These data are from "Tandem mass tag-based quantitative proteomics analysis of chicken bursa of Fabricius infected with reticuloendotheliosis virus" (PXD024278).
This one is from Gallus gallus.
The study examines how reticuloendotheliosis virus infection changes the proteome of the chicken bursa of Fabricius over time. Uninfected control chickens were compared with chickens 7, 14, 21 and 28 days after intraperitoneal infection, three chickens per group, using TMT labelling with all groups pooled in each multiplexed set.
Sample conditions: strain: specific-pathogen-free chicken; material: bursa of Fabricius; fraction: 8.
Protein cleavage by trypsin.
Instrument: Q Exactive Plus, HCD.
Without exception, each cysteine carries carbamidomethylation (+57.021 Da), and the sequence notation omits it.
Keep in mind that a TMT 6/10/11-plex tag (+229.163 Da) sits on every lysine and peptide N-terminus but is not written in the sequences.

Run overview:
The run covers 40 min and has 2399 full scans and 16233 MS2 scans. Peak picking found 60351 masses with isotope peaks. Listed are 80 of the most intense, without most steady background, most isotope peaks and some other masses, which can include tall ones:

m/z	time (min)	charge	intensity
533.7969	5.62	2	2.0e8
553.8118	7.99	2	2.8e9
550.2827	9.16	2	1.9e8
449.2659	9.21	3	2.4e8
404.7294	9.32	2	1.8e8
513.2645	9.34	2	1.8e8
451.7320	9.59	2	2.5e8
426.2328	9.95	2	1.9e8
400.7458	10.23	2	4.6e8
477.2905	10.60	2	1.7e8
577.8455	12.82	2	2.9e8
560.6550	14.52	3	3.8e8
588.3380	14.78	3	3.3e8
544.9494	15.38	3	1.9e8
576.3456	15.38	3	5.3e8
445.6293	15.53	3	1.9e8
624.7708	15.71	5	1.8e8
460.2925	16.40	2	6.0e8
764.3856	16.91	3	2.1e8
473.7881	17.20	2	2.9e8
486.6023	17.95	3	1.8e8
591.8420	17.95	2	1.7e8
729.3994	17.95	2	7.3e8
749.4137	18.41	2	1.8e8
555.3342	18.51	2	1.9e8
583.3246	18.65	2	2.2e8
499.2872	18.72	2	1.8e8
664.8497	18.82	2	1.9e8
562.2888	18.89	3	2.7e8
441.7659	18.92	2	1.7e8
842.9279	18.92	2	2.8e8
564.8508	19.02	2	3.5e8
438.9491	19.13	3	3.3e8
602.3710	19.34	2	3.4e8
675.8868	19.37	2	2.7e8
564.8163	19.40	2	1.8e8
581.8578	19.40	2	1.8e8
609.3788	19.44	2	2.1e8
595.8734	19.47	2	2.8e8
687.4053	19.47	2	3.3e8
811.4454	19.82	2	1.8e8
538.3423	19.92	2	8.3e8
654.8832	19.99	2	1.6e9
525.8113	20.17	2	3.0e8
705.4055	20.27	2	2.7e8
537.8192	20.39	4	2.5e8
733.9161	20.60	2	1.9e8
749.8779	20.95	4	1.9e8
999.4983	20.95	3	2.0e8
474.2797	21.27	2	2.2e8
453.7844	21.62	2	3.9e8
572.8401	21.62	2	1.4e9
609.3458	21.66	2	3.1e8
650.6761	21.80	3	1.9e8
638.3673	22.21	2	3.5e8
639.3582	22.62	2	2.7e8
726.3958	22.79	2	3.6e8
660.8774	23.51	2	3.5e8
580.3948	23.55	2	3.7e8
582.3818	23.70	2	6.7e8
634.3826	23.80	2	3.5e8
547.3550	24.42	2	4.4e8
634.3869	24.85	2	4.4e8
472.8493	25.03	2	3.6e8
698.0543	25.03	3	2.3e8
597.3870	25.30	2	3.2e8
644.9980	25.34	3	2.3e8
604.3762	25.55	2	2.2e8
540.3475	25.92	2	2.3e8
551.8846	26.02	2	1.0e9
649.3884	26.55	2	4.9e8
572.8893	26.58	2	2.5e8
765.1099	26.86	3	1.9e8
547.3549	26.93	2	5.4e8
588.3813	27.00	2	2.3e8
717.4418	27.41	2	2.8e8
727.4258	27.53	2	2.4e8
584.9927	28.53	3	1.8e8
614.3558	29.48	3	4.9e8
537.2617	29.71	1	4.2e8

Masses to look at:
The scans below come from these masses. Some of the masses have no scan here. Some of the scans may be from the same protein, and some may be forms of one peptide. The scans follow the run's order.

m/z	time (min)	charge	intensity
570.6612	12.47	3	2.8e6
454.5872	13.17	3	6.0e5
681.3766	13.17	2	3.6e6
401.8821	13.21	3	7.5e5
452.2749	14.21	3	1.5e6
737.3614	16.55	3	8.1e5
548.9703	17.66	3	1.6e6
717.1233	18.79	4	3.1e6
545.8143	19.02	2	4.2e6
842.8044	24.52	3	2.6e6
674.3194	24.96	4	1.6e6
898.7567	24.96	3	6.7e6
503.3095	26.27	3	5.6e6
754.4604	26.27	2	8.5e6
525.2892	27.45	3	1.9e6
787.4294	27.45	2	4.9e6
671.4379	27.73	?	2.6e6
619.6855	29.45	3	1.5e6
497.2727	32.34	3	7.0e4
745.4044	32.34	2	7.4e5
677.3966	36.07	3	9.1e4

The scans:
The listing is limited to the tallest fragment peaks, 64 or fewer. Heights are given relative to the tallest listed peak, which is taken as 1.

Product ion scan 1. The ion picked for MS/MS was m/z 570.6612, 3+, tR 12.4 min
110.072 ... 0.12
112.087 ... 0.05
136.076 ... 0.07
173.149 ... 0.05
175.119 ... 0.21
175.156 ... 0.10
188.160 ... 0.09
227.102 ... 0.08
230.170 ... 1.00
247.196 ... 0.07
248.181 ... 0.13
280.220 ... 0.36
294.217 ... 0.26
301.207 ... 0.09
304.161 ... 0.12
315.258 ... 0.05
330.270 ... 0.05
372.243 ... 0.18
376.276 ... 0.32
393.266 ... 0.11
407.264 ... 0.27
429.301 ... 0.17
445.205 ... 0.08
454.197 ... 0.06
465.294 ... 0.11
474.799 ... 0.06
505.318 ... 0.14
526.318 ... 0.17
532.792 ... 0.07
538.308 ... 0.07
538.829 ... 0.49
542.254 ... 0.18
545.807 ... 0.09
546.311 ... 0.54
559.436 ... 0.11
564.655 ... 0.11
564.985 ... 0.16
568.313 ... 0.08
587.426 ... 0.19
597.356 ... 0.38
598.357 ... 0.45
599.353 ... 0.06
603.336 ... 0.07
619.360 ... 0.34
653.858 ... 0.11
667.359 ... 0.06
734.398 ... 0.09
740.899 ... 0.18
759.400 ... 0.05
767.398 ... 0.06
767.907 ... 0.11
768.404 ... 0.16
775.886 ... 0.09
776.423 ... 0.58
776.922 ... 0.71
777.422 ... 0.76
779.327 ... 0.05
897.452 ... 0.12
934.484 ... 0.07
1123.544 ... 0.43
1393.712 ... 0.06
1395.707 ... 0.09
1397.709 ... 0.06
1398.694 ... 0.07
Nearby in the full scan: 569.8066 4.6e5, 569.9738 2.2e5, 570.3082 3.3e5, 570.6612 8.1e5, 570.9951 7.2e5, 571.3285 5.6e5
Likeliest peptide: KPEYDNEK, probability 0.99
Fragment matches: 136.076 Y immonium, 230.170 intact tag, 294.217 b1²⁺, 376.276 y1, 407.264 b3²⁺, 505.318 y2, 546.311 b5²⁺, 559.436 a1, 564.655 p-H2O³⁺, 564.985 p-NH3³⁺, 587.426 b1, 603.336 b6²⁺, 619.360 y3, 897.452 y5, 1123.544 y7

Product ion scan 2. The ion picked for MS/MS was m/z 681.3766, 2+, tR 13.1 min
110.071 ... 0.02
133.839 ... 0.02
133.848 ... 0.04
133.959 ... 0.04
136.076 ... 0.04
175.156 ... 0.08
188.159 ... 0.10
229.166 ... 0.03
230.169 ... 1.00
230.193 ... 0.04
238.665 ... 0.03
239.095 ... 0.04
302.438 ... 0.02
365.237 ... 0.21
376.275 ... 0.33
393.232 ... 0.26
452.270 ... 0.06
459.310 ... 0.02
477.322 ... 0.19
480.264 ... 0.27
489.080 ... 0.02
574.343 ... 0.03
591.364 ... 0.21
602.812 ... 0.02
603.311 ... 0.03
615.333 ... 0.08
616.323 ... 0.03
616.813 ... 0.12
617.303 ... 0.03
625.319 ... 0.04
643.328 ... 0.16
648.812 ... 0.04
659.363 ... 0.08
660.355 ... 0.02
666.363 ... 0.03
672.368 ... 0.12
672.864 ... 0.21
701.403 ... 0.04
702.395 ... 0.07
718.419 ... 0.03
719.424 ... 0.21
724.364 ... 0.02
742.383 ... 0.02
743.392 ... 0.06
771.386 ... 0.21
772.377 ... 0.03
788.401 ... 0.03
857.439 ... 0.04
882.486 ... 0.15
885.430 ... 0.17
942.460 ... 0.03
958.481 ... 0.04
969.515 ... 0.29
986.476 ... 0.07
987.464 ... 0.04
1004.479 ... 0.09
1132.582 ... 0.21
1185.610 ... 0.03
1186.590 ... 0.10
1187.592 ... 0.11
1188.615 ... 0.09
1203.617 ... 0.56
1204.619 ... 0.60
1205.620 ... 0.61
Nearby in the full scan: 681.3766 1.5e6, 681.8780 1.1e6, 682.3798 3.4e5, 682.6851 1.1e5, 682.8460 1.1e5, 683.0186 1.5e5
Likeliest peptide: YSYQNTK, probability 0.99
Fragment matches: 136.076 Y immonium, 230.169 intact tag, 365.237 a1, 376.275 y1, 393.232 b1, 452.270 a2, 459.310 y2-H2O, 477.322 y2, 480.264 b2, 574.343 y3-NH3, 591.364 y3, 615.333 a3, 625.319 b3-H2O, 643.328 b3, 672.368 p-H2O²⁺, 672.864 p-NH3²⁺, 702.395 y4-NH3, 719.424 y4, 743.392 a4, 771.386 b4, 857.439 a5, 882.486 y5, 885.430 b5, 958.481 a6, 969.515 y6, 986.476 b6

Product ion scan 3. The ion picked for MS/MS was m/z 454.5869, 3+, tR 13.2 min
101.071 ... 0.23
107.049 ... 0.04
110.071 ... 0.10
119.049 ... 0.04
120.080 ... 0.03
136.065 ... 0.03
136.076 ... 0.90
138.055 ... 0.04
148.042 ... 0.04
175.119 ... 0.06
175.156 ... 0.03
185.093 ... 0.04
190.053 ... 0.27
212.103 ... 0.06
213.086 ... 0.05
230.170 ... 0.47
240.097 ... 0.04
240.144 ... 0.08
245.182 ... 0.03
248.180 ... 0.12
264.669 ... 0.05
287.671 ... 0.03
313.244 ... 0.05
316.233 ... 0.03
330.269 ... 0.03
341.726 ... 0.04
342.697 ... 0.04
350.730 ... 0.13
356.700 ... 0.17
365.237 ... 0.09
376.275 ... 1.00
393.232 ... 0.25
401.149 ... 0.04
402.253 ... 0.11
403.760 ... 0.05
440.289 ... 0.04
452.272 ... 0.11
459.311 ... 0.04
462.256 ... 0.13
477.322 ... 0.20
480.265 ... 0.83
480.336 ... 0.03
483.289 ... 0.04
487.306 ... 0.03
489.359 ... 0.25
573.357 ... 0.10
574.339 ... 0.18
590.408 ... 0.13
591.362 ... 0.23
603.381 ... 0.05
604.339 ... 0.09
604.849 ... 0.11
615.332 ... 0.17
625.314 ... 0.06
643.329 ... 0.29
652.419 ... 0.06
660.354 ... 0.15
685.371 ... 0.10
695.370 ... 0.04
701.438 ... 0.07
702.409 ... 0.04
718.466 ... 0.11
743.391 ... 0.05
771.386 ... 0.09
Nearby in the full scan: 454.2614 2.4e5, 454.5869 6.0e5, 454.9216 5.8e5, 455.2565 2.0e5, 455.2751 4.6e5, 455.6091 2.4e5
The same neutral mass as scan 2, at another charge and at about the same time. Shared peaks include scan 2's b1, b2, b3, b4, y1, y2 and y3.
Likeliest peptide: YSYQNTK, probability 0.99
Fragment matches: 101.071 Q immonium, 136.076 Y immonium, 230.170 intact tag, 287.671 y3-NH3²⁺, 365.237 a1, 376.275 y1, 393.232 b1, 452.272 a2, 459.311 y2-H2O, 462.256 b2-H2O, 477.322 y2, 480.265 b2, 573.357 y3-H2O, 574.339 y3-NH3, 591.362 y3, 615.332 a3, 625.314 b3-H2O, 643.329 b3, 743.391 a4, 771.386 b4

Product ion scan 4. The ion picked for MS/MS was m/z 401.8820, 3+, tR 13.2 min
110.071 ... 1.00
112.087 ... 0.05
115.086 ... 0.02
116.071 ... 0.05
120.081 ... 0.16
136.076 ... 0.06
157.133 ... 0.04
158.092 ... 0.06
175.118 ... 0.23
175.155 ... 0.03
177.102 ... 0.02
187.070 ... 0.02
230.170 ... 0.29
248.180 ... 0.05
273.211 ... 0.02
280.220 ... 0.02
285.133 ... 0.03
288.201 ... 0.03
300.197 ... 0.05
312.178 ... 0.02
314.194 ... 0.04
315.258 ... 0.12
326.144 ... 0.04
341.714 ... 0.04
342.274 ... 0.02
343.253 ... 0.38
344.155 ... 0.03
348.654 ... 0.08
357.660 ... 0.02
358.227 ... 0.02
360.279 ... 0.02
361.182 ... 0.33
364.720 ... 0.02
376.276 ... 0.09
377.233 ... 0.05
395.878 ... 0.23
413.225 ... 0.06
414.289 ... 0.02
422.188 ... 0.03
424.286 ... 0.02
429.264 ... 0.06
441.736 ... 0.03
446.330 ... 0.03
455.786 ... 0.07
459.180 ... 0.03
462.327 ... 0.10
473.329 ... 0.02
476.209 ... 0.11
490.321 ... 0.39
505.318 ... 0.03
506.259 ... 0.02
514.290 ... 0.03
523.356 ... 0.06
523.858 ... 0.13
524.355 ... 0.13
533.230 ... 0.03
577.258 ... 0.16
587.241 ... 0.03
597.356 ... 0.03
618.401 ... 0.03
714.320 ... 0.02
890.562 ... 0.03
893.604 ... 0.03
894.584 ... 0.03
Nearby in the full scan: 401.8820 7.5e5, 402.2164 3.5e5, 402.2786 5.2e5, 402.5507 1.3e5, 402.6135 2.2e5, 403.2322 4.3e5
Likeliest peptide: IFHTDGER, probability 0.99
Fragment matches: 110.071 H immonium, 112.087 R-NH3 immonium, 120.081 F immonium, 158.092 y1-NH3, 175.118 y1, 187.070 internal GE, 230.170 intact tag, 285.133 internal FH, 314.194 b3²⁺, 315.258 a1, 343.253 b1, 344.155 y3-NH3, 348.654 y6-H2O²⁺, 357.660 y6²⁺, 361.182 y3, 364.720 b4²⁺, 395.878 p-H2O³⁺, 413.225 b5-H2O²⁺, 422.188 y7-H2O²⁺, 441.736 b6-H2O²⁺, 459.180 y4-NH3, 462.327 a2, 476.209 y4, 490.321 b2, 506.259 b7-H2O²⁺, 577.258 y5, 714.320 y6

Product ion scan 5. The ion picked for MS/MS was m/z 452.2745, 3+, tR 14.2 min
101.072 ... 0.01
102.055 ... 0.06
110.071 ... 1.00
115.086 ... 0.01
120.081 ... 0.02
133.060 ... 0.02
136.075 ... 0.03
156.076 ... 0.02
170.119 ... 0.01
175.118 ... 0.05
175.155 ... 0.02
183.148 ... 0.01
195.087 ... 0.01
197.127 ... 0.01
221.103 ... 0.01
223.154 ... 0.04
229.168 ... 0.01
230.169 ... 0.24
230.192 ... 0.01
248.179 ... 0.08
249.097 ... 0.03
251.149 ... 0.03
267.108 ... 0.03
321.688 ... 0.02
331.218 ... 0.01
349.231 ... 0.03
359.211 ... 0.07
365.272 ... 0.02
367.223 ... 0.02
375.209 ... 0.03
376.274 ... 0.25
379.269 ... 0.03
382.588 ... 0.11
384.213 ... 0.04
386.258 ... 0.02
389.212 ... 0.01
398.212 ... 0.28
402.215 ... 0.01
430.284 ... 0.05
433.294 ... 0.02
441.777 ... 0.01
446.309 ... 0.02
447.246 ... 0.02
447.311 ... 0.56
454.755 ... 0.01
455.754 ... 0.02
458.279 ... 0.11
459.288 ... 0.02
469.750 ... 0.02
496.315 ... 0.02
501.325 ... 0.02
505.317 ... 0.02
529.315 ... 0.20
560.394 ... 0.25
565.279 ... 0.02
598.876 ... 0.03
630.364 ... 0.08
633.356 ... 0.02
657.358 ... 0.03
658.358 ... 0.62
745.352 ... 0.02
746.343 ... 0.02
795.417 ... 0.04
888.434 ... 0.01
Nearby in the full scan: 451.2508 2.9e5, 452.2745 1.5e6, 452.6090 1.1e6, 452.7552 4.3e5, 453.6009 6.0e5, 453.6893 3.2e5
Likeliest peptide: EVAEHLAK, probability 0.99
Fragment matches: 102.055 E immonium, 110.071 H immonium, 223.154 internal HL-CO, 230.169 intact tag, 249.097 internal EH-H2O, 251.149 internal HL, 267.108 internal EH, 331.218 a1, 349.231 y4²⁺, 359.211 b1, 376.274 y1, 398.212 b5²⁺, 430.284 a2, 447.311 y2, 454.755 b6²⁺, 458.279 b2, 501.325 a3, 529.315 b3, 560.394 y3, 630.364 a4, 658.358 b4, 795.417 b5

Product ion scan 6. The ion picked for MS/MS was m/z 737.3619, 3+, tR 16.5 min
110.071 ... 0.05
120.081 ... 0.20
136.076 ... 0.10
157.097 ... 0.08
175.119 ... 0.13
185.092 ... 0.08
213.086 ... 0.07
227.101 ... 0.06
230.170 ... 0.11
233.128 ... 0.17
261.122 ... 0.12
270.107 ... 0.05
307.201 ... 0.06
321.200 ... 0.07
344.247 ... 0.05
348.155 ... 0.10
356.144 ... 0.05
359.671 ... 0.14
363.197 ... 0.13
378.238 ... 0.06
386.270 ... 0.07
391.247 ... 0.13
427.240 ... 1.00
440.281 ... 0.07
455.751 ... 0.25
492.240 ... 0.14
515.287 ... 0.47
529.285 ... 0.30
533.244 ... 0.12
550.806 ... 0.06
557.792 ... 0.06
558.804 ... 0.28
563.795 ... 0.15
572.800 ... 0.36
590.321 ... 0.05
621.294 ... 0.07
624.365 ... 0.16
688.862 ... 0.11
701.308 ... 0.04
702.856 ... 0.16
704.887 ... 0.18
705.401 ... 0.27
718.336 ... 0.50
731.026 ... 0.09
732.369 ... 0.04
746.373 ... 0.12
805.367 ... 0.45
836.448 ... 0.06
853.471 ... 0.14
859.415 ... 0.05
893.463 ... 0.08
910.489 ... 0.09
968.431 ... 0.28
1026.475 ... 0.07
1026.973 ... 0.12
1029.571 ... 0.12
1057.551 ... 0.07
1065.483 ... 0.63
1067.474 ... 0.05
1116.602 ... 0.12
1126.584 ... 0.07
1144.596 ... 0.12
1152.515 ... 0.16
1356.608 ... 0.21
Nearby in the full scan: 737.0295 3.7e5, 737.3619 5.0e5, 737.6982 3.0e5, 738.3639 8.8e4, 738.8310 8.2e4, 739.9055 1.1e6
Likeliest peptide: RAPSPDGFSPYSPEETSR at M+1, probability 0.99
Fragment matches: 120.081 F immonium, 136.076 Y immonium, 157.097 internal PS-CO, 175.119 y1, 185.092 internal PS, 213.086 internal PD, 227.101 internal PE, 230.170 intact tag, 233.128 internal PY-CO, 261.122 internal PY, 270.107 internal PDG, 321.200 b4²⁺, 348.155 internal SPY, 356.144 internal PEE, 359.671 y6²⁺, 363.197 y3, 386.270 b1, 427.240 b6²⁺, 440.281 b2-NH3, 455.751 b7²⁺, 492.240 y4, 529.285 b8²⁺, 533.244 y9²⁺, 563.795 b9-H2O²⁺, 572.800 b9²⁺, 624.365 b4-NH3, 701.308 y6-NH3, 702.856 b11²⁺, 718.336 y6, 731.026 p-H2O³⁺, 746.373 b12²⁺, 805.367 y7, 836.448 b6-NH3, 853.471 b6, 859.415 b14²⁺, 893.463 b7-NH3, 910.489 b7, 968.431 y8, 1029.571 a8, 1057.551 b8, 1065.483 y9, 1116.602 a9, 1126.584 b9-H2O, 1144.596 b9, 1152.515 y10, 1356.608 y12

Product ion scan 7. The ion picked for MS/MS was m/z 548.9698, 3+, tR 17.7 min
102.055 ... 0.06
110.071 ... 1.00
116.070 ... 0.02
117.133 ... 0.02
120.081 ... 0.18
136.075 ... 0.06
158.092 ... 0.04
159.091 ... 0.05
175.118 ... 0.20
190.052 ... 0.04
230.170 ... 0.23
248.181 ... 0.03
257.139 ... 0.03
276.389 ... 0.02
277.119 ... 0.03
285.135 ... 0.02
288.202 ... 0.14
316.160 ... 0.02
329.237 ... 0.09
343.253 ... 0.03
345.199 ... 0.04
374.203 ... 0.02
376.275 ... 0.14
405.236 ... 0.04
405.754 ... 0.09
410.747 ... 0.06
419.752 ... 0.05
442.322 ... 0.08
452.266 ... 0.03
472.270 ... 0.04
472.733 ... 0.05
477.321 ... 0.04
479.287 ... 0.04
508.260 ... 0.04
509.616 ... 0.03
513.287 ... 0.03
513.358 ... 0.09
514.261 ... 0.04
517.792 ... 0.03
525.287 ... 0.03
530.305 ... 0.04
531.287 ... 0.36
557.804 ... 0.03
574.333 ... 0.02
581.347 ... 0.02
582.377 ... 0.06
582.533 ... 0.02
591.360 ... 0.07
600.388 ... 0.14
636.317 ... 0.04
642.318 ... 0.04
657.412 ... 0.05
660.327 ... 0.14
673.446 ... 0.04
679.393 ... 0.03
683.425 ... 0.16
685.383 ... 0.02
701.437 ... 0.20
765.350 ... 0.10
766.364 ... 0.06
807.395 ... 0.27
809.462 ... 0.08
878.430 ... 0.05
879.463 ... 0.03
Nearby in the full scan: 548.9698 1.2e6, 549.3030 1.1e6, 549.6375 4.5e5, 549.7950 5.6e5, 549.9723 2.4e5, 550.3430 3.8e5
Likeliest peptide: VLASTHFEPTSAR, probability 0.98
Fragment matches: 102.055 E immonium, 110.071 H immonium, 120.081 F immonium, 158.092 y1-NH3, 175.118 y1, 230.170 intact tag, 257.139 y5-H2O²⁺, 277.119 internal FE, 285.135 internal HF, 316.160 y3-NH3, 329.237 b1, 410.747 b6-H2O²⁺, 419.752 b6²⁺, 442.322 b2, 472.733 y8²⁺, 513.358 b3, 514.261 y5-NH3, 531.287 y5, 557.804 b8²⁺, 582.377 b4-H2O, 600.388 b4, 642.318 y6-H2O, 660.327 y6, 673.446 a5, 683.425 b5-H2O, 701.437 b5, 807.395 y7

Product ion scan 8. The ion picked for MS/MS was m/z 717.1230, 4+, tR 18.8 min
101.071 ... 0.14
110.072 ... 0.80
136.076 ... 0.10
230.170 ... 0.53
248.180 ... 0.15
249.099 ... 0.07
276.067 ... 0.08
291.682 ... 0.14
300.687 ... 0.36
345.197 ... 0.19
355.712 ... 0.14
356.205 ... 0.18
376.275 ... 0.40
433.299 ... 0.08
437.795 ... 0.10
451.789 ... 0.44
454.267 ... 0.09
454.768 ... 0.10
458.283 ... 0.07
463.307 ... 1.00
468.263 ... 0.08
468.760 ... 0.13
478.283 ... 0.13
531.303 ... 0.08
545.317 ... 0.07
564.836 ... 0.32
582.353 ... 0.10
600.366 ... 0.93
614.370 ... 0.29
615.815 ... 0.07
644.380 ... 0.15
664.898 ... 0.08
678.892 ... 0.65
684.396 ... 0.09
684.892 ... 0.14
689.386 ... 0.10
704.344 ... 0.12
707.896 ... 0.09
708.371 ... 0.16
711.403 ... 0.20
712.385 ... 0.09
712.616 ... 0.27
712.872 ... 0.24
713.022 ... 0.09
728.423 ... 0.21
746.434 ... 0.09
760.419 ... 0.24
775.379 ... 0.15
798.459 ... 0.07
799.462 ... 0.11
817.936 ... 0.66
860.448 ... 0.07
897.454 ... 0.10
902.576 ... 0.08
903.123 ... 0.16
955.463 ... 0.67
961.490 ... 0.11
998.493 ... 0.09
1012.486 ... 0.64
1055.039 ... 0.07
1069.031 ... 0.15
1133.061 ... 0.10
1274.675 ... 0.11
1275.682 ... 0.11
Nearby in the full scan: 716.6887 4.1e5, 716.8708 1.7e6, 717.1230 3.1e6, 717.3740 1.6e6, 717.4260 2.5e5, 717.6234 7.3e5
Likeliest peptide: DLSKPEVEYDCDNLQHSK at M+1, probability 0.99
Fragment matches: 101.071 Q immonium, 110.072 H immonium, 136.076 Y immonium, 230.170 intact tag, 276.067 internal DC, 291.682 y3-H2O²⁺, 300.687 y3²⁺, 345.197 b1, 355.712 y4-H2O²⁺, 356.205 y4-NH3²⁺, 376.275 y1, 451.789 b4²⁺, 458.283 b2, 463.307 y2, 478.283 y6²⁺, 545.317 b3, 564.836 b6²⁺, 582.353 y3-H2O, 600.366 y3, 614.370 b7²⁺, 615.815 y8²⁺, 678.892 b8²⁺, 711.403 y4-NH3, 712.616 p-NH3⁴⁺, 712.872 p-NH3⁴⁺+i, 728.423 y4, 760.419 b9²⁺, 817.936 b10²⁺, 902.576 b4, 955.463 b12²⁺, 1012.486 b13²⁺, 1069.031 b14²⁺, 1133.061 b15²⁺

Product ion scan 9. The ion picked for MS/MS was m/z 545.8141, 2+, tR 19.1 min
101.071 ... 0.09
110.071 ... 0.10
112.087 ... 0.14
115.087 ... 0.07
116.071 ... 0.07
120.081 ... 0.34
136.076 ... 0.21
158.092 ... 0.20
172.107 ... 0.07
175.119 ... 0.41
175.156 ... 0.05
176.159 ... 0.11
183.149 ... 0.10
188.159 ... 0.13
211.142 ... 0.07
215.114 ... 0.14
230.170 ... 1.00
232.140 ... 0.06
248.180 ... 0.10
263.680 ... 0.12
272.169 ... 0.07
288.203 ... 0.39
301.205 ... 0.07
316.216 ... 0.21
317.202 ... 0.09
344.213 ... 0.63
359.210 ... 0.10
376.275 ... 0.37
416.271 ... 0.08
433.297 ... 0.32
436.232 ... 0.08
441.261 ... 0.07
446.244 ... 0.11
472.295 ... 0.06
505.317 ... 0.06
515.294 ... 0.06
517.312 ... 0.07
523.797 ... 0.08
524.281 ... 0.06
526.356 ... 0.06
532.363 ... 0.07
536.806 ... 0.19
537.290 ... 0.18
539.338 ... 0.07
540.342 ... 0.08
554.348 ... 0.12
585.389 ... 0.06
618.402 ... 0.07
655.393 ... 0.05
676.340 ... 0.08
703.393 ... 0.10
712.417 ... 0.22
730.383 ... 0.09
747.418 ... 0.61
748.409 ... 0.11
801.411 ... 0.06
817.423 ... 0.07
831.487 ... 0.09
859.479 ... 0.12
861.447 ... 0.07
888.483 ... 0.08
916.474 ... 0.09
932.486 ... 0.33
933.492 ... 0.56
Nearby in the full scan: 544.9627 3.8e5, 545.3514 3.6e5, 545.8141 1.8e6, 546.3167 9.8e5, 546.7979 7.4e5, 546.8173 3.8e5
Likeliest peptide: NPITGFGR, probability 0.99
Fragment matches: 112.087 R-NH3 immonium, 120.081 F immonium, 158.092 y1-NH3, 175.119 y1, 215.114 y2-NH3, 230.170 intact tag, 232.140 y2, 316.216 a1, 344.213 b1, 436.232 y4, 441.261 b2, 526.356 a3, 536.806 p-H2O²⁺, 554.348 b3, 655.393 b4, 712.417 b5, 730.383 y7-NH3, 747.418 y7, 831.487 a6, 859.479 b6

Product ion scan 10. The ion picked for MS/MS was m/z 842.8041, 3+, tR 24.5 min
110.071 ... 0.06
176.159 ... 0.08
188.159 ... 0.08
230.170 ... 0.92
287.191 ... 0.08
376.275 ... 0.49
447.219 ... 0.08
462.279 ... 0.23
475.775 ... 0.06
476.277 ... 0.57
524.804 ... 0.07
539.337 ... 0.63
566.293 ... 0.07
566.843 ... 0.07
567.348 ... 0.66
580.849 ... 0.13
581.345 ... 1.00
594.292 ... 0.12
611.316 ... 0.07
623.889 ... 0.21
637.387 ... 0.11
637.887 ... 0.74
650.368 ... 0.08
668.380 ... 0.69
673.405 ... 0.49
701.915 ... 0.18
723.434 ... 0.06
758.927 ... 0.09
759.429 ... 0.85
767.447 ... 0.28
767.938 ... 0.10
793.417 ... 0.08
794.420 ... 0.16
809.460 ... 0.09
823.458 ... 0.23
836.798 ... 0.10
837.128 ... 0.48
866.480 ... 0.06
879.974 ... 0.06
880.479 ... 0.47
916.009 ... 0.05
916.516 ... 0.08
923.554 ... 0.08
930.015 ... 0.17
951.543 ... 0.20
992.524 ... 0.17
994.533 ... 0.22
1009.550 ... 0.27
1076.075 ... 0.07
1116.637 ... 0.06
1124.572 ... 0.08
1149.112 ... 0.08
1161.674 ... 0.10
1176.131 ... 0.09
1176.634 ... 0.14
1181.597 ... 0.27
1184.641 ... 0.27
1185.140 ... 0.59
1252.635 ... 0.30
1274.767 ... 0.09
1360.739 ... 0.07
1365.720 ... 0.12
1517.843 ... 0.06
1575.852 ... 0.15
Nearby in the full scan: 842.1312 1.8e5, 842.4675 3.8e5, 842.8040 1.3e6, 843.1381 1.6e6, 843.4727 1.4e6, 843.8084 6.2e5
Likeliest peptide: GCFKPIIAGDQNVEYK, probability 0.99
Fragment matches: 230.170 intact tag, 287.191 b1, 376.275 y1, 447.219 b2, 476.277 b4²⁺, 524.804 b5²⁺, 539.337 y2, 566.293 a3, 581.345 b6²⁺, 594.292 b3, 637.887 b7²⁺, 650.368 y3-H2O, 668.380 y3, 673.405 b8²⁺, 701.915 b9²⁺, 759.429 b10²⁺, 767.447 y4, 823.458 b11²⁺, 836.798 p-H2O³⁺, 837.128 p-NH3³⁺, 880.479 b12²⁺, 923.554 a4, 930.015 b13²⁺, 951.543 b4, 992.524 y6-NH3, 994.533 b14²⁺, 1009.550 y6, 1076.075 b15²⁺, 1124.572 y7, 1161.674 b6, 1181.597 y8, 1252.635 y9, 1274.767 b7, 1365.720 y10, 1517.843 b10, 1575.852 y12

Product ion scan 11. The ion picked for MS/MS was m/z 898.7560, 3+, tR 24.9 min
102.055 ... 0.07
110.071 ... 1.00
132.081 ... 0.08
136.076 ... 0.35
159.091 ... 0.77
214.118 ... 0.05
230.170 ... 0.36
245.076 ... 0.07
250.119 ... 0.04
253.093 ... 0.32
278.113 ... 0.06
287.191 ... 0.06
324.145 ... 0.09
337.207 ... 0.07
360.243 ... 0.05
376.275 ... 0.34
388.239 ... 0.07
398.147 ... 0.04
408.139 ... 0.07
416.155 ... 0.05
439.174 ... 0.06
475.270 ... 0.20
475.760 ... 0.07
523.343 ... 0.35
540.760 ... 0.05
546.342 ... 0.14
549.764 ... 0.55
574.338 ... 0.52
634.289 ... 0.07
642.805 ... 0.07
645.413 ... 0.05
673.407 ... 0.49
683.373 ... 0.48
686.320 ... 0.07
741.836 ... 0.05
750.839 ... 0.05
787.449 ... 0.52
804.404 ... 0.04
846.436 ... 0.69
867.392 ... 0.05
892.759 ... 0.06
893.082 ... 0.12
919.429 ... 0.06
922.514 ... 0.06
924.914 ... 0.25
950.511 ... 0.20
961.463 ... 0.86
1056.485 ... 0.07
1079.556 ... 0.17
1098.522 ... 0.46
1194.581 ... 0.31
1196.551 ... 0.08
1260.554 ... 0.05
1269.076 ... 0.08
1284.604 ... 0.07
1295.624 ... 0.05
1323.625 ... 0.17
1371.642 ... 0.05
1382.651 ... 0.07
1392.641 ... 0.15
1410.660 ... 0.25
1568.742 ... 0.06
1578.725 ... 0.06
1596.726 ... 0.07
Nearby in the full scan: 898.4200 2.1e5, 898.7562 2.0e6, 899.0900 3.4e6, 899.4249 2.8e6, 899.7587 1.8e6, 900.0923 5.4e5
Likeliest peptide: GTSVVNYEDESWHDYCFK, probability 0.99
Fragment matches: 102.055 E immonium, 110.071 H immonium, 136.076 Y immonium, 159.091 W immonium, 214.118 internal VN, 230.170 intact tag, 245.076 internal ED, 250.119 internal NY-CO, 253.093 internal HD, 278.113 internal NY, 287.191 b1, 324.145 internal WH, 360.243 a2, 376.275 y1, 388.239 b2, 408.139 internal YED, 416.155 internal HDY, 439.174 internal WHD, 475.270 b3, 523.343 y2, 540.760 y6-H2O²⁺, 546.342 a4, 549.764 y6²⁺, 574.338 b4, 634.289 y7-NH3²⁺, 642.805 y7²⁺, 645.413 a5, 673.407 b5, 683.373 y3, 686.320 y8²⁺, 741.836 y9-H2O²⁺, 750.839 y9²⁺, 787.449 b6, 846.436 y4, 867.392 b13²⁺, 892.759 p-H2O³⁺, 893.082 p-NH3³⁺, 922.514 a7, 924.914 b14²⁺, 950.511 b7, 961.463 y5, 1079.556 b8, 1098.522 y6, 1194.581 b9, 1284.604 y7, 1295.624 a10, 1323.625 b10, 1371.642 y8, 1392.641 b11-H2O, 1410.660 b11, 1568.742 a12, 1578.725 b12-H2O, 1596.726 b12

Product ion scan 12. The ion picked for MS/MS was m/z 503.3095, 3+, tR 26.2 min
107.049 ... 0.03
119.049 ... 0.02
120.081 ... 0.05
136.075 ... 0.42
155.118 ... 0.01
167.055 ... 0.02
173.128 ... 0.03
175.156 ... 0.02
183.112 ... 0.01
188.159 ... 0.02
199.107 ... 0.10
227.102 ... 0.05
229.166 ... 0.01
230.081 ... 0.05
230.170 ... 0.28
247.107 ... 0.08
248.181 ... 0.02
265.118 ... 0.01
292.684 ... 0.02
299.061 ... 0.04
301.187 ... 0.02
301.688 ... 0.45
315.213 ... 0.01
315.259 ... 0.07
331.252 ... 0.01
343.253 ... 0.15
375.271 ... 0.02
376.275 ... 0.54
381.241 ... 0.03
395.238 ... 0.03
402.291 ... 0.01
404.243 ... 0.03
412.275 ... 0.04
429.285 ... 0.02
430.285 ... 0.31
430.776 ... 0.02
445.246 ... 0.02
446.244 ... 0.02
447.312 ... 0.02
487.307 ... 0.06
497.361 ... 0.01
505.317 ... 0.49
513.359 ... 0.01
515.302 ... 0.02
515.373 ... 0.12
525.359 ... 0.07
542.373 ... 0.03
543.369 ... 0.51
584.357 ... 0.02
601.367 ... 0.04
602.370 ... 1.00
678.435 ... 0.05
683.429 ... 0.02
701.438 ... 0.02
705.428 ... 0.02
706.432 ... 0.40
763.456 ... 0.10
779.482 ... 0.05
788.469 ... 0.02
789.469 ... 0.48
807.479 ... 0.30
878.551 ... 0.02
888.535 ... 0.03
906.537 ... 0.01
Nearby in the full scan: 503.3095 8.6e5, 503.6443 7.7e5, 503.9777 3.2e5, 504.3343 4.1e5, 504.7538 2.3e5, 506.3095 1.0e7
Likeliest peptide: ISIYTVPEK, probability 0.99
Fragment matches: 136.075 Y immonium, 199.107 internal PE-CO, 227.102 internal PE, 230.170 intact tag, 247.107 internal YT-H2O, 265.118 internal YT, 292.684 y3-H2O²⁺, 301.688 y3²⁺, 315.259 a1, 343.253 b1, 376.275 y1, 402.291 a2, 412.275 b2-H2O, 430.285 b2, 487.307 y2-H2O, 505.317 y2, 515.373 a3, 525.359 b3-H2O, 543.369 b3, 584.357 y3-H2O, 602.370 y3, 678.435 a4, 683.429 y4-H2O, 701.438 y4, 706.432 b4, 779.482 a5, 789.469 b5-H2O, 807.479 b5, 888.535 b6-H2O

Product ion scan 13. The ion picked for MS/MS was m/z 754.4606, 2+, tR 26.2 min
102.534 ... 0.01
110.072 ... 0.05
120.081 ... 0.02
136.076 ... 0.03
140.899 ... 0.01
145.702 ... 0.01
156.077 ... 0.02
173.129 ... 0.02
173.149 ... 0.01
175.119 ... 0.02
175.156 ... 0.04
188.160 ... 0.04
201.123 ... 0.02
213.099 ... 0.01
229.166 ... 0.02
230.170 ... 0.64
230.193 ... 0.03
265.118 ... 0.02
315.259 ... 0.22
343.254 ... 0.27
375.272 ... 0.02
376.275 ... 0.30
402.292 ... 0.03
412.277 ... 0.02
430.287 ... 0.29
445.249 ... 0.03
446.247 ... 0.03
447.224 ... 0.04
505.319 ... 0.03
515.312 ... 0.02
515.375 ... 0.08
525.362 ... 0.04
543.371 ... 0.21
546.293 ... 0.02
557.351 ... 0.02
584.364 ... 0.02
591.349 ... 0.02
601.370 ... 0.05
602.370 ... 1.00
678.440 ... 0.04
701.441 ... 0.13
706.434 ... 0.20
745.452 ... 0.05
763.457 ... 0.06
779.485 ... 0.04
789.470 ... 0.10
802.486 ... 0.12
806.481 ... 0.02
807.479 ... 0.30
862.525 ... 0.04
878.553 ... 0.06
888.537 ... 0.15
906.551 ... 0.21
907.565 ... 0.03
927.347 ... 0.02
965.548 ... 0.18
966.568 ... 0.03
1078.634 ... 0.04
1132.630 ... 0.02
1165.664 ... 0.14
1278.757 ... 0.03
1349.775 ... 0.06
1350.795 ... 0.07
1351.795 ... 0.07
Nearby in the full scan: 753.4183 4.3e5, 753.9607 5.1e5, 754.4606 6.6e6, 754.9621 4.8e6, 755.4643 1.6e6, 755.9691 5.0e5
Same neutral mass as scan 12, in a different charge state and at about the same time. Recurring here: scan 12's b2, b3, b4, b5, y1, y2, y3 and y4.
Likeliest peptide: ISIYTVPEK, probability 0.99
Fragment matches: 136.076 Y immonium, 173.129 internal SI-CO, 201.123 internal SI, 230.170 intact tag, 265.118 internal YT, 315.259 a1, 343.254 b1, 376.275 y1, 402.292 a2, 412.277 b2-H2O, 430.287 b2, 505.319 y2, 515.375 a3, 525.362 b3-H2O, 543.371 b3, 584.364 y3-H2O, 602.370 y3, 678.440 a4, 701.441 y4, 706.434 b4, 745.452 p-H2O²⁺, 779.485 a5, 789.470 b5-H2O, 802.486 y5, 807.479 b5, 878.553 a6, 888.537 b6-H2O, 906.551 b6, 965.548 y6, 1078.634 y7, 1165.664 y8

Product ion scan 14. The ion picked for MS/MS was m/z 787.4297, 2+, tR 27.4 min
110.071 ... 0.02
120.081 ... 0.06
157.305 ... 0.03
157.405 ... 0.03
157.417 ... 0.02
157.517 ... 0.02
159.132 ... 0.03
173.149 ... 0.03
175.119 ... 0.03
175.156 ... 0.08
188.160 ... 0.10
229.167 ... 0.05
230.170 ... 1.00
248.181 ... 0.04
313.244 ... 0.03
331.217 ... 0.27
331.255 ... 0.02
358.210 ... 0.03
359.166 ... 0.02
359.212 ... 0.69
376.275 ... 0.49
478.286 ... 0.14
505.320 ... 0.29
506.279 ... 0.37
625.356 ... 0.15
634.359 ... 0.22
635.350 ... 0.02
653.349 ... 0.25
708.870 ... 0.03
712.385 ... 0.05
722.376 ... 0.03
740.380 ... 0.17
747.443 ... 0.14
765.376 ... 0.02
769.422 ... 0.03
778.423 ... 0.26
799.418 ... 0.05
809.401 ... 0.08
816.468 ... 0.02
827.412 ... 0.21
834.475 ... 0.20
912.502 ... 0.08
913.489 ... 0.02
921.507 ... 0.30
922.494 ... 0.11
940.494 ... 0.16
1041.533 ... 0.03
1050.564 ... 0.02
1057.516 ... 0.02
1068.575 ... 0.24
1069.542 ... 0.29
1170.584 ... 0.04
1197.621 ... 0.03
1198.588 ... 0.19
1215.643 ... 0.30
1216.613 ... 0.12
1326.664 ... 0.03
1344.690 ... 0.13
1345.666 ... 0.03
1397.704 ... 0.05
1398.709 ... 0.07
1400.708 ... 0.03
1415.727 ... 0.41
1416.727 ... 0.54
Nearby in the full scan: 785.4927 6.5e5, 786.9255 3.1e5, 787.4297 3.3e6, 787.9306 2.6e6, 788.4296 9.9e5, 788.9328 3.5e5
Likeliest peptide: EFFSSLEEK, probability 0.99
Fragment matches: 120.081 F immonium, 230.170 intact tag, 331.217 a1, 359.212 b1, 376.275 y1, 478.286 a2, 505.320 y2, 506.279 b2, 625.356 a3, 634.359 y3, 653.349 b3, 712.385 a4, 722.376 b4-H2O, 740.380 b4, 747.443 y4, 778.423 p-H2O²⁺, 799.418 a5, 809.401 b5-H2O, 816.468 y5-H2O, 827.412 b5, 834.475 y5, 912.502 a6, 921.507 y6, 940.494 b6, 1050.564 y7-H2O, 1068.575 y7, 1069.542 b7, 1170.584 a8, 1198.588 b8, 1215.643 y8

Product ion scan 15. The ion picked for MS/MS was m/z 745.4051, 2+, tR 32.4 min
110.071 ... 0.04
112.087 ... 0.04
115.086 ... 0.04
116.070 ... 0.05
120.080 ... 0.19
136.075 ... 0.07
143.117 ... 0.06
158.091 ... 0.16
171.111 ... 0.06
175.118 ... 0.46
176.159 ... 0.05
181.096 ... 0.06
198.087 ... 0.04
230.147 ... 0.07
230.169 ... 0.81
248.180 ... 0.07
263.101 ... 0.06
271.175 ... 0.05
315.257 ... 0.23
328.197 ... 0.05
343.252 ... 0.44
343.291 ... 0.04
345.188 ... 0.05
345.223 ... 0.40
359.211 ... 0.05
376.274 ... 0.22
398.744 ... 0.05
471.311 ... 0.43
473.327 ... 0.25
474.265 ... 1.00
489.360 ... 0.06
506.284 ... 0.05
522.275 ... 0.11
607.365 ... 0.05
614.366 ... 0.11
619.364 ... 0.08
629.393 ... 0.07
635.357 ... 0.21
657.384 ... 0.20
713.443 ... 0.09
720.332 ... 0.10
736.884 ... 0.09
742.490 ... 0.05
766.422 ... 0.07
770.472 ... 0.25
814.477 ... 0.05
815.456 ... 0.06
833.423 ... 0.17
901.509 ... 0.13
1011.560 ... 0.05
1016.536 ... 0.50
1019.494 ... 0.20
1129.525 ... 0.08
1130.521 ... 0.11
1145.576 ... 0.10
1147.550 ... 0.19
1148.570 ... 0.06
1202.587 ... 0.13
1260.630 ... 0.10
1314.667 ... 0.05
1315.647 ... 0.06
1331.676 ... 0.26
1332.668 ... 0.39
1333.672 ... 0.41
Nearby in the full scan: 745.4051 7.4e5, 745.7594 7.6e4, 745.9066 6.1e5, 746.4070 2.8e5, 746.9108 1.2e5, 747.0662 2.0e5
Likeliest peptide: LQWLMDEGLR, probability 0.99
Fragment matches: 112.087 R-NH3 immonium, 143.117 internal GL-CO, 158.091 y1-NH3, 171.111 internal GL, 175.118 y1, 230.169 intact tag, 271.175 y2-NH3, 315.257 a1, 328.197 y3-NH3, 343.252 b1, 345.223 y3, 471.311 b2, 474.265 y4, 629.393 a3, 657.384 b3, 720.332 y6, 736.884 p-NH3²⁺, 770.472 b4, 833.423 y7, 901.509 b5, 1016.536 b6, 1019.494 y8, 1129.525 y9-H2O, 1130.521 y9-NH3, 1145.576 b7, 1147.550 y9, 1202.587 b8

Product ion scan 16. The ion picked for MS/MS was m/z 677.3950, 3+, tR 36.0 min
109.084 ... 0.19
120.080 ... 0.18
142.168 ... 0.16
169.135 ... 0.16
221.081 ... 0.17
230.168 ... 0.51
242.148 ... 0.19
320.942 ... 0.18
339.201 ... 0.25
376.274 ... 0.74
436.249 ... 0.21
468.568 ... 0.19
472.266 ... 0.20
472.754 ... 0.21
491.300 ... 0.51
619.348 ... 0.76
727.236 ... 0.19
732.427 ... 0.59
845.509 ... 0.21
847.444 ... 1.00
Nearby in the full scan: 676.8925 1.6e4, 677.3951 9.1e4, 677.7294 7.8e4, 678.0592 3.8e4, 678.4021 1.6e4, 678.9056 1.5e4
Likeliest peptide: QNFIDPLQLLQDK, probability 0.95
Fragment matches: 120.080 F immonium, 230.168 intact tag, 242.148 internal LQ, 339.201 internal PLQ, 376.274 y1, 472.266 b2, 491.300 y2, 619.348 b3, 732.427 b4, 847.444 b5

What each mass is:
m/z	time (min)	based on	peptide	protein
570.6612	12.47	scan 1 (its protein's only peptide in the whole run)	KPEYDNEK	IFIH1 (rests on one peptide)
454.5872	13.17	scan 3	YSYQNTK	ERAP1
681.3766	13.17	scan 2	YSYQNTK	ERAP1
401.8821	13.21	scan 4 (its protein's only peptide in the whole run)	IFHTDGER	GTPase IMAP family member 8 (A0A8V1AFY1) (rests on one peptide)
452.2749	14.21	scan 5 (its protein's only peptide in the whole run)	EVAEHLAK	BACH1 (rests on one peptide)
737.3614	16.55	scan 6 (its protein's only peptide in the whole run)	RAPSPDGFSPYSPEETSR at M+1	MAP3K1 (rests on one peptide)
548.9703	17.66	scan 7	VLASTHFEPTSAR	ERAP1
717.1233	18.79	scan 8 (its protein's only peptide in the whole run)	DLSKPEVEYDCDNLQHSK at M+1	TRIM33 (rests on one peptide)
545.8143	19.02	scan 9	NPITGFGR	FHL1
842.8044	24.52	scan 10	GCFKPIIAGDQNVEYK	FHL1
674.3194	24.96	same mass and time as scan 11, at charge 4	GTSVVNYEDESWHDYCFK	FHL1
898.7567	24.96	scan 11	GTSVVNYEDESWHDYCFK	FHL1
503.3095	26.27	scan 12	ISIYTVPEK	ERAP1
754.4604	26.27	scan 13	ISIYTVPEK	ERAP1
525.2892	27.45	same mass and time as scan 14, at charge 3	EFFSSLEEK	ERAP1
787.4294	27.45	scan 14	EFFSSLEEK	ERAP1
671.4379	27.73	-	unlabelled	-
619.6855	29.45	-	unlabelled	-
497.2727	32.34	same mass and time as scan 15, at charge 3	LQWLMDEGLR	ERAP1
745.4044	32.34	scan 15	LQWLMDEGLR	ERAP1
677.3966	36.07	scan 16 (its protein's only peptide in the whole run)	QNFIDPLQLLQDK	SH3GL3 (rests on one peptide)

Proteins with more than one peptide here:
- Scans 2, 3, 7, 12, 13, 14 and 15: 5 peptides of Aminopeptidase (ERAP1, A0A1L1RVF4). These scans cover residues 161-173, 252-260, 453-459, 805-814 and 884-892 of its 929 residues.
- Scans 9, 10 and 11: 3 peptides of Four and a half LIM domains protein 1 (FHL1, A0A8V0YQA1). These scans cover residues 215-230 and 338-363 of its 392 residues.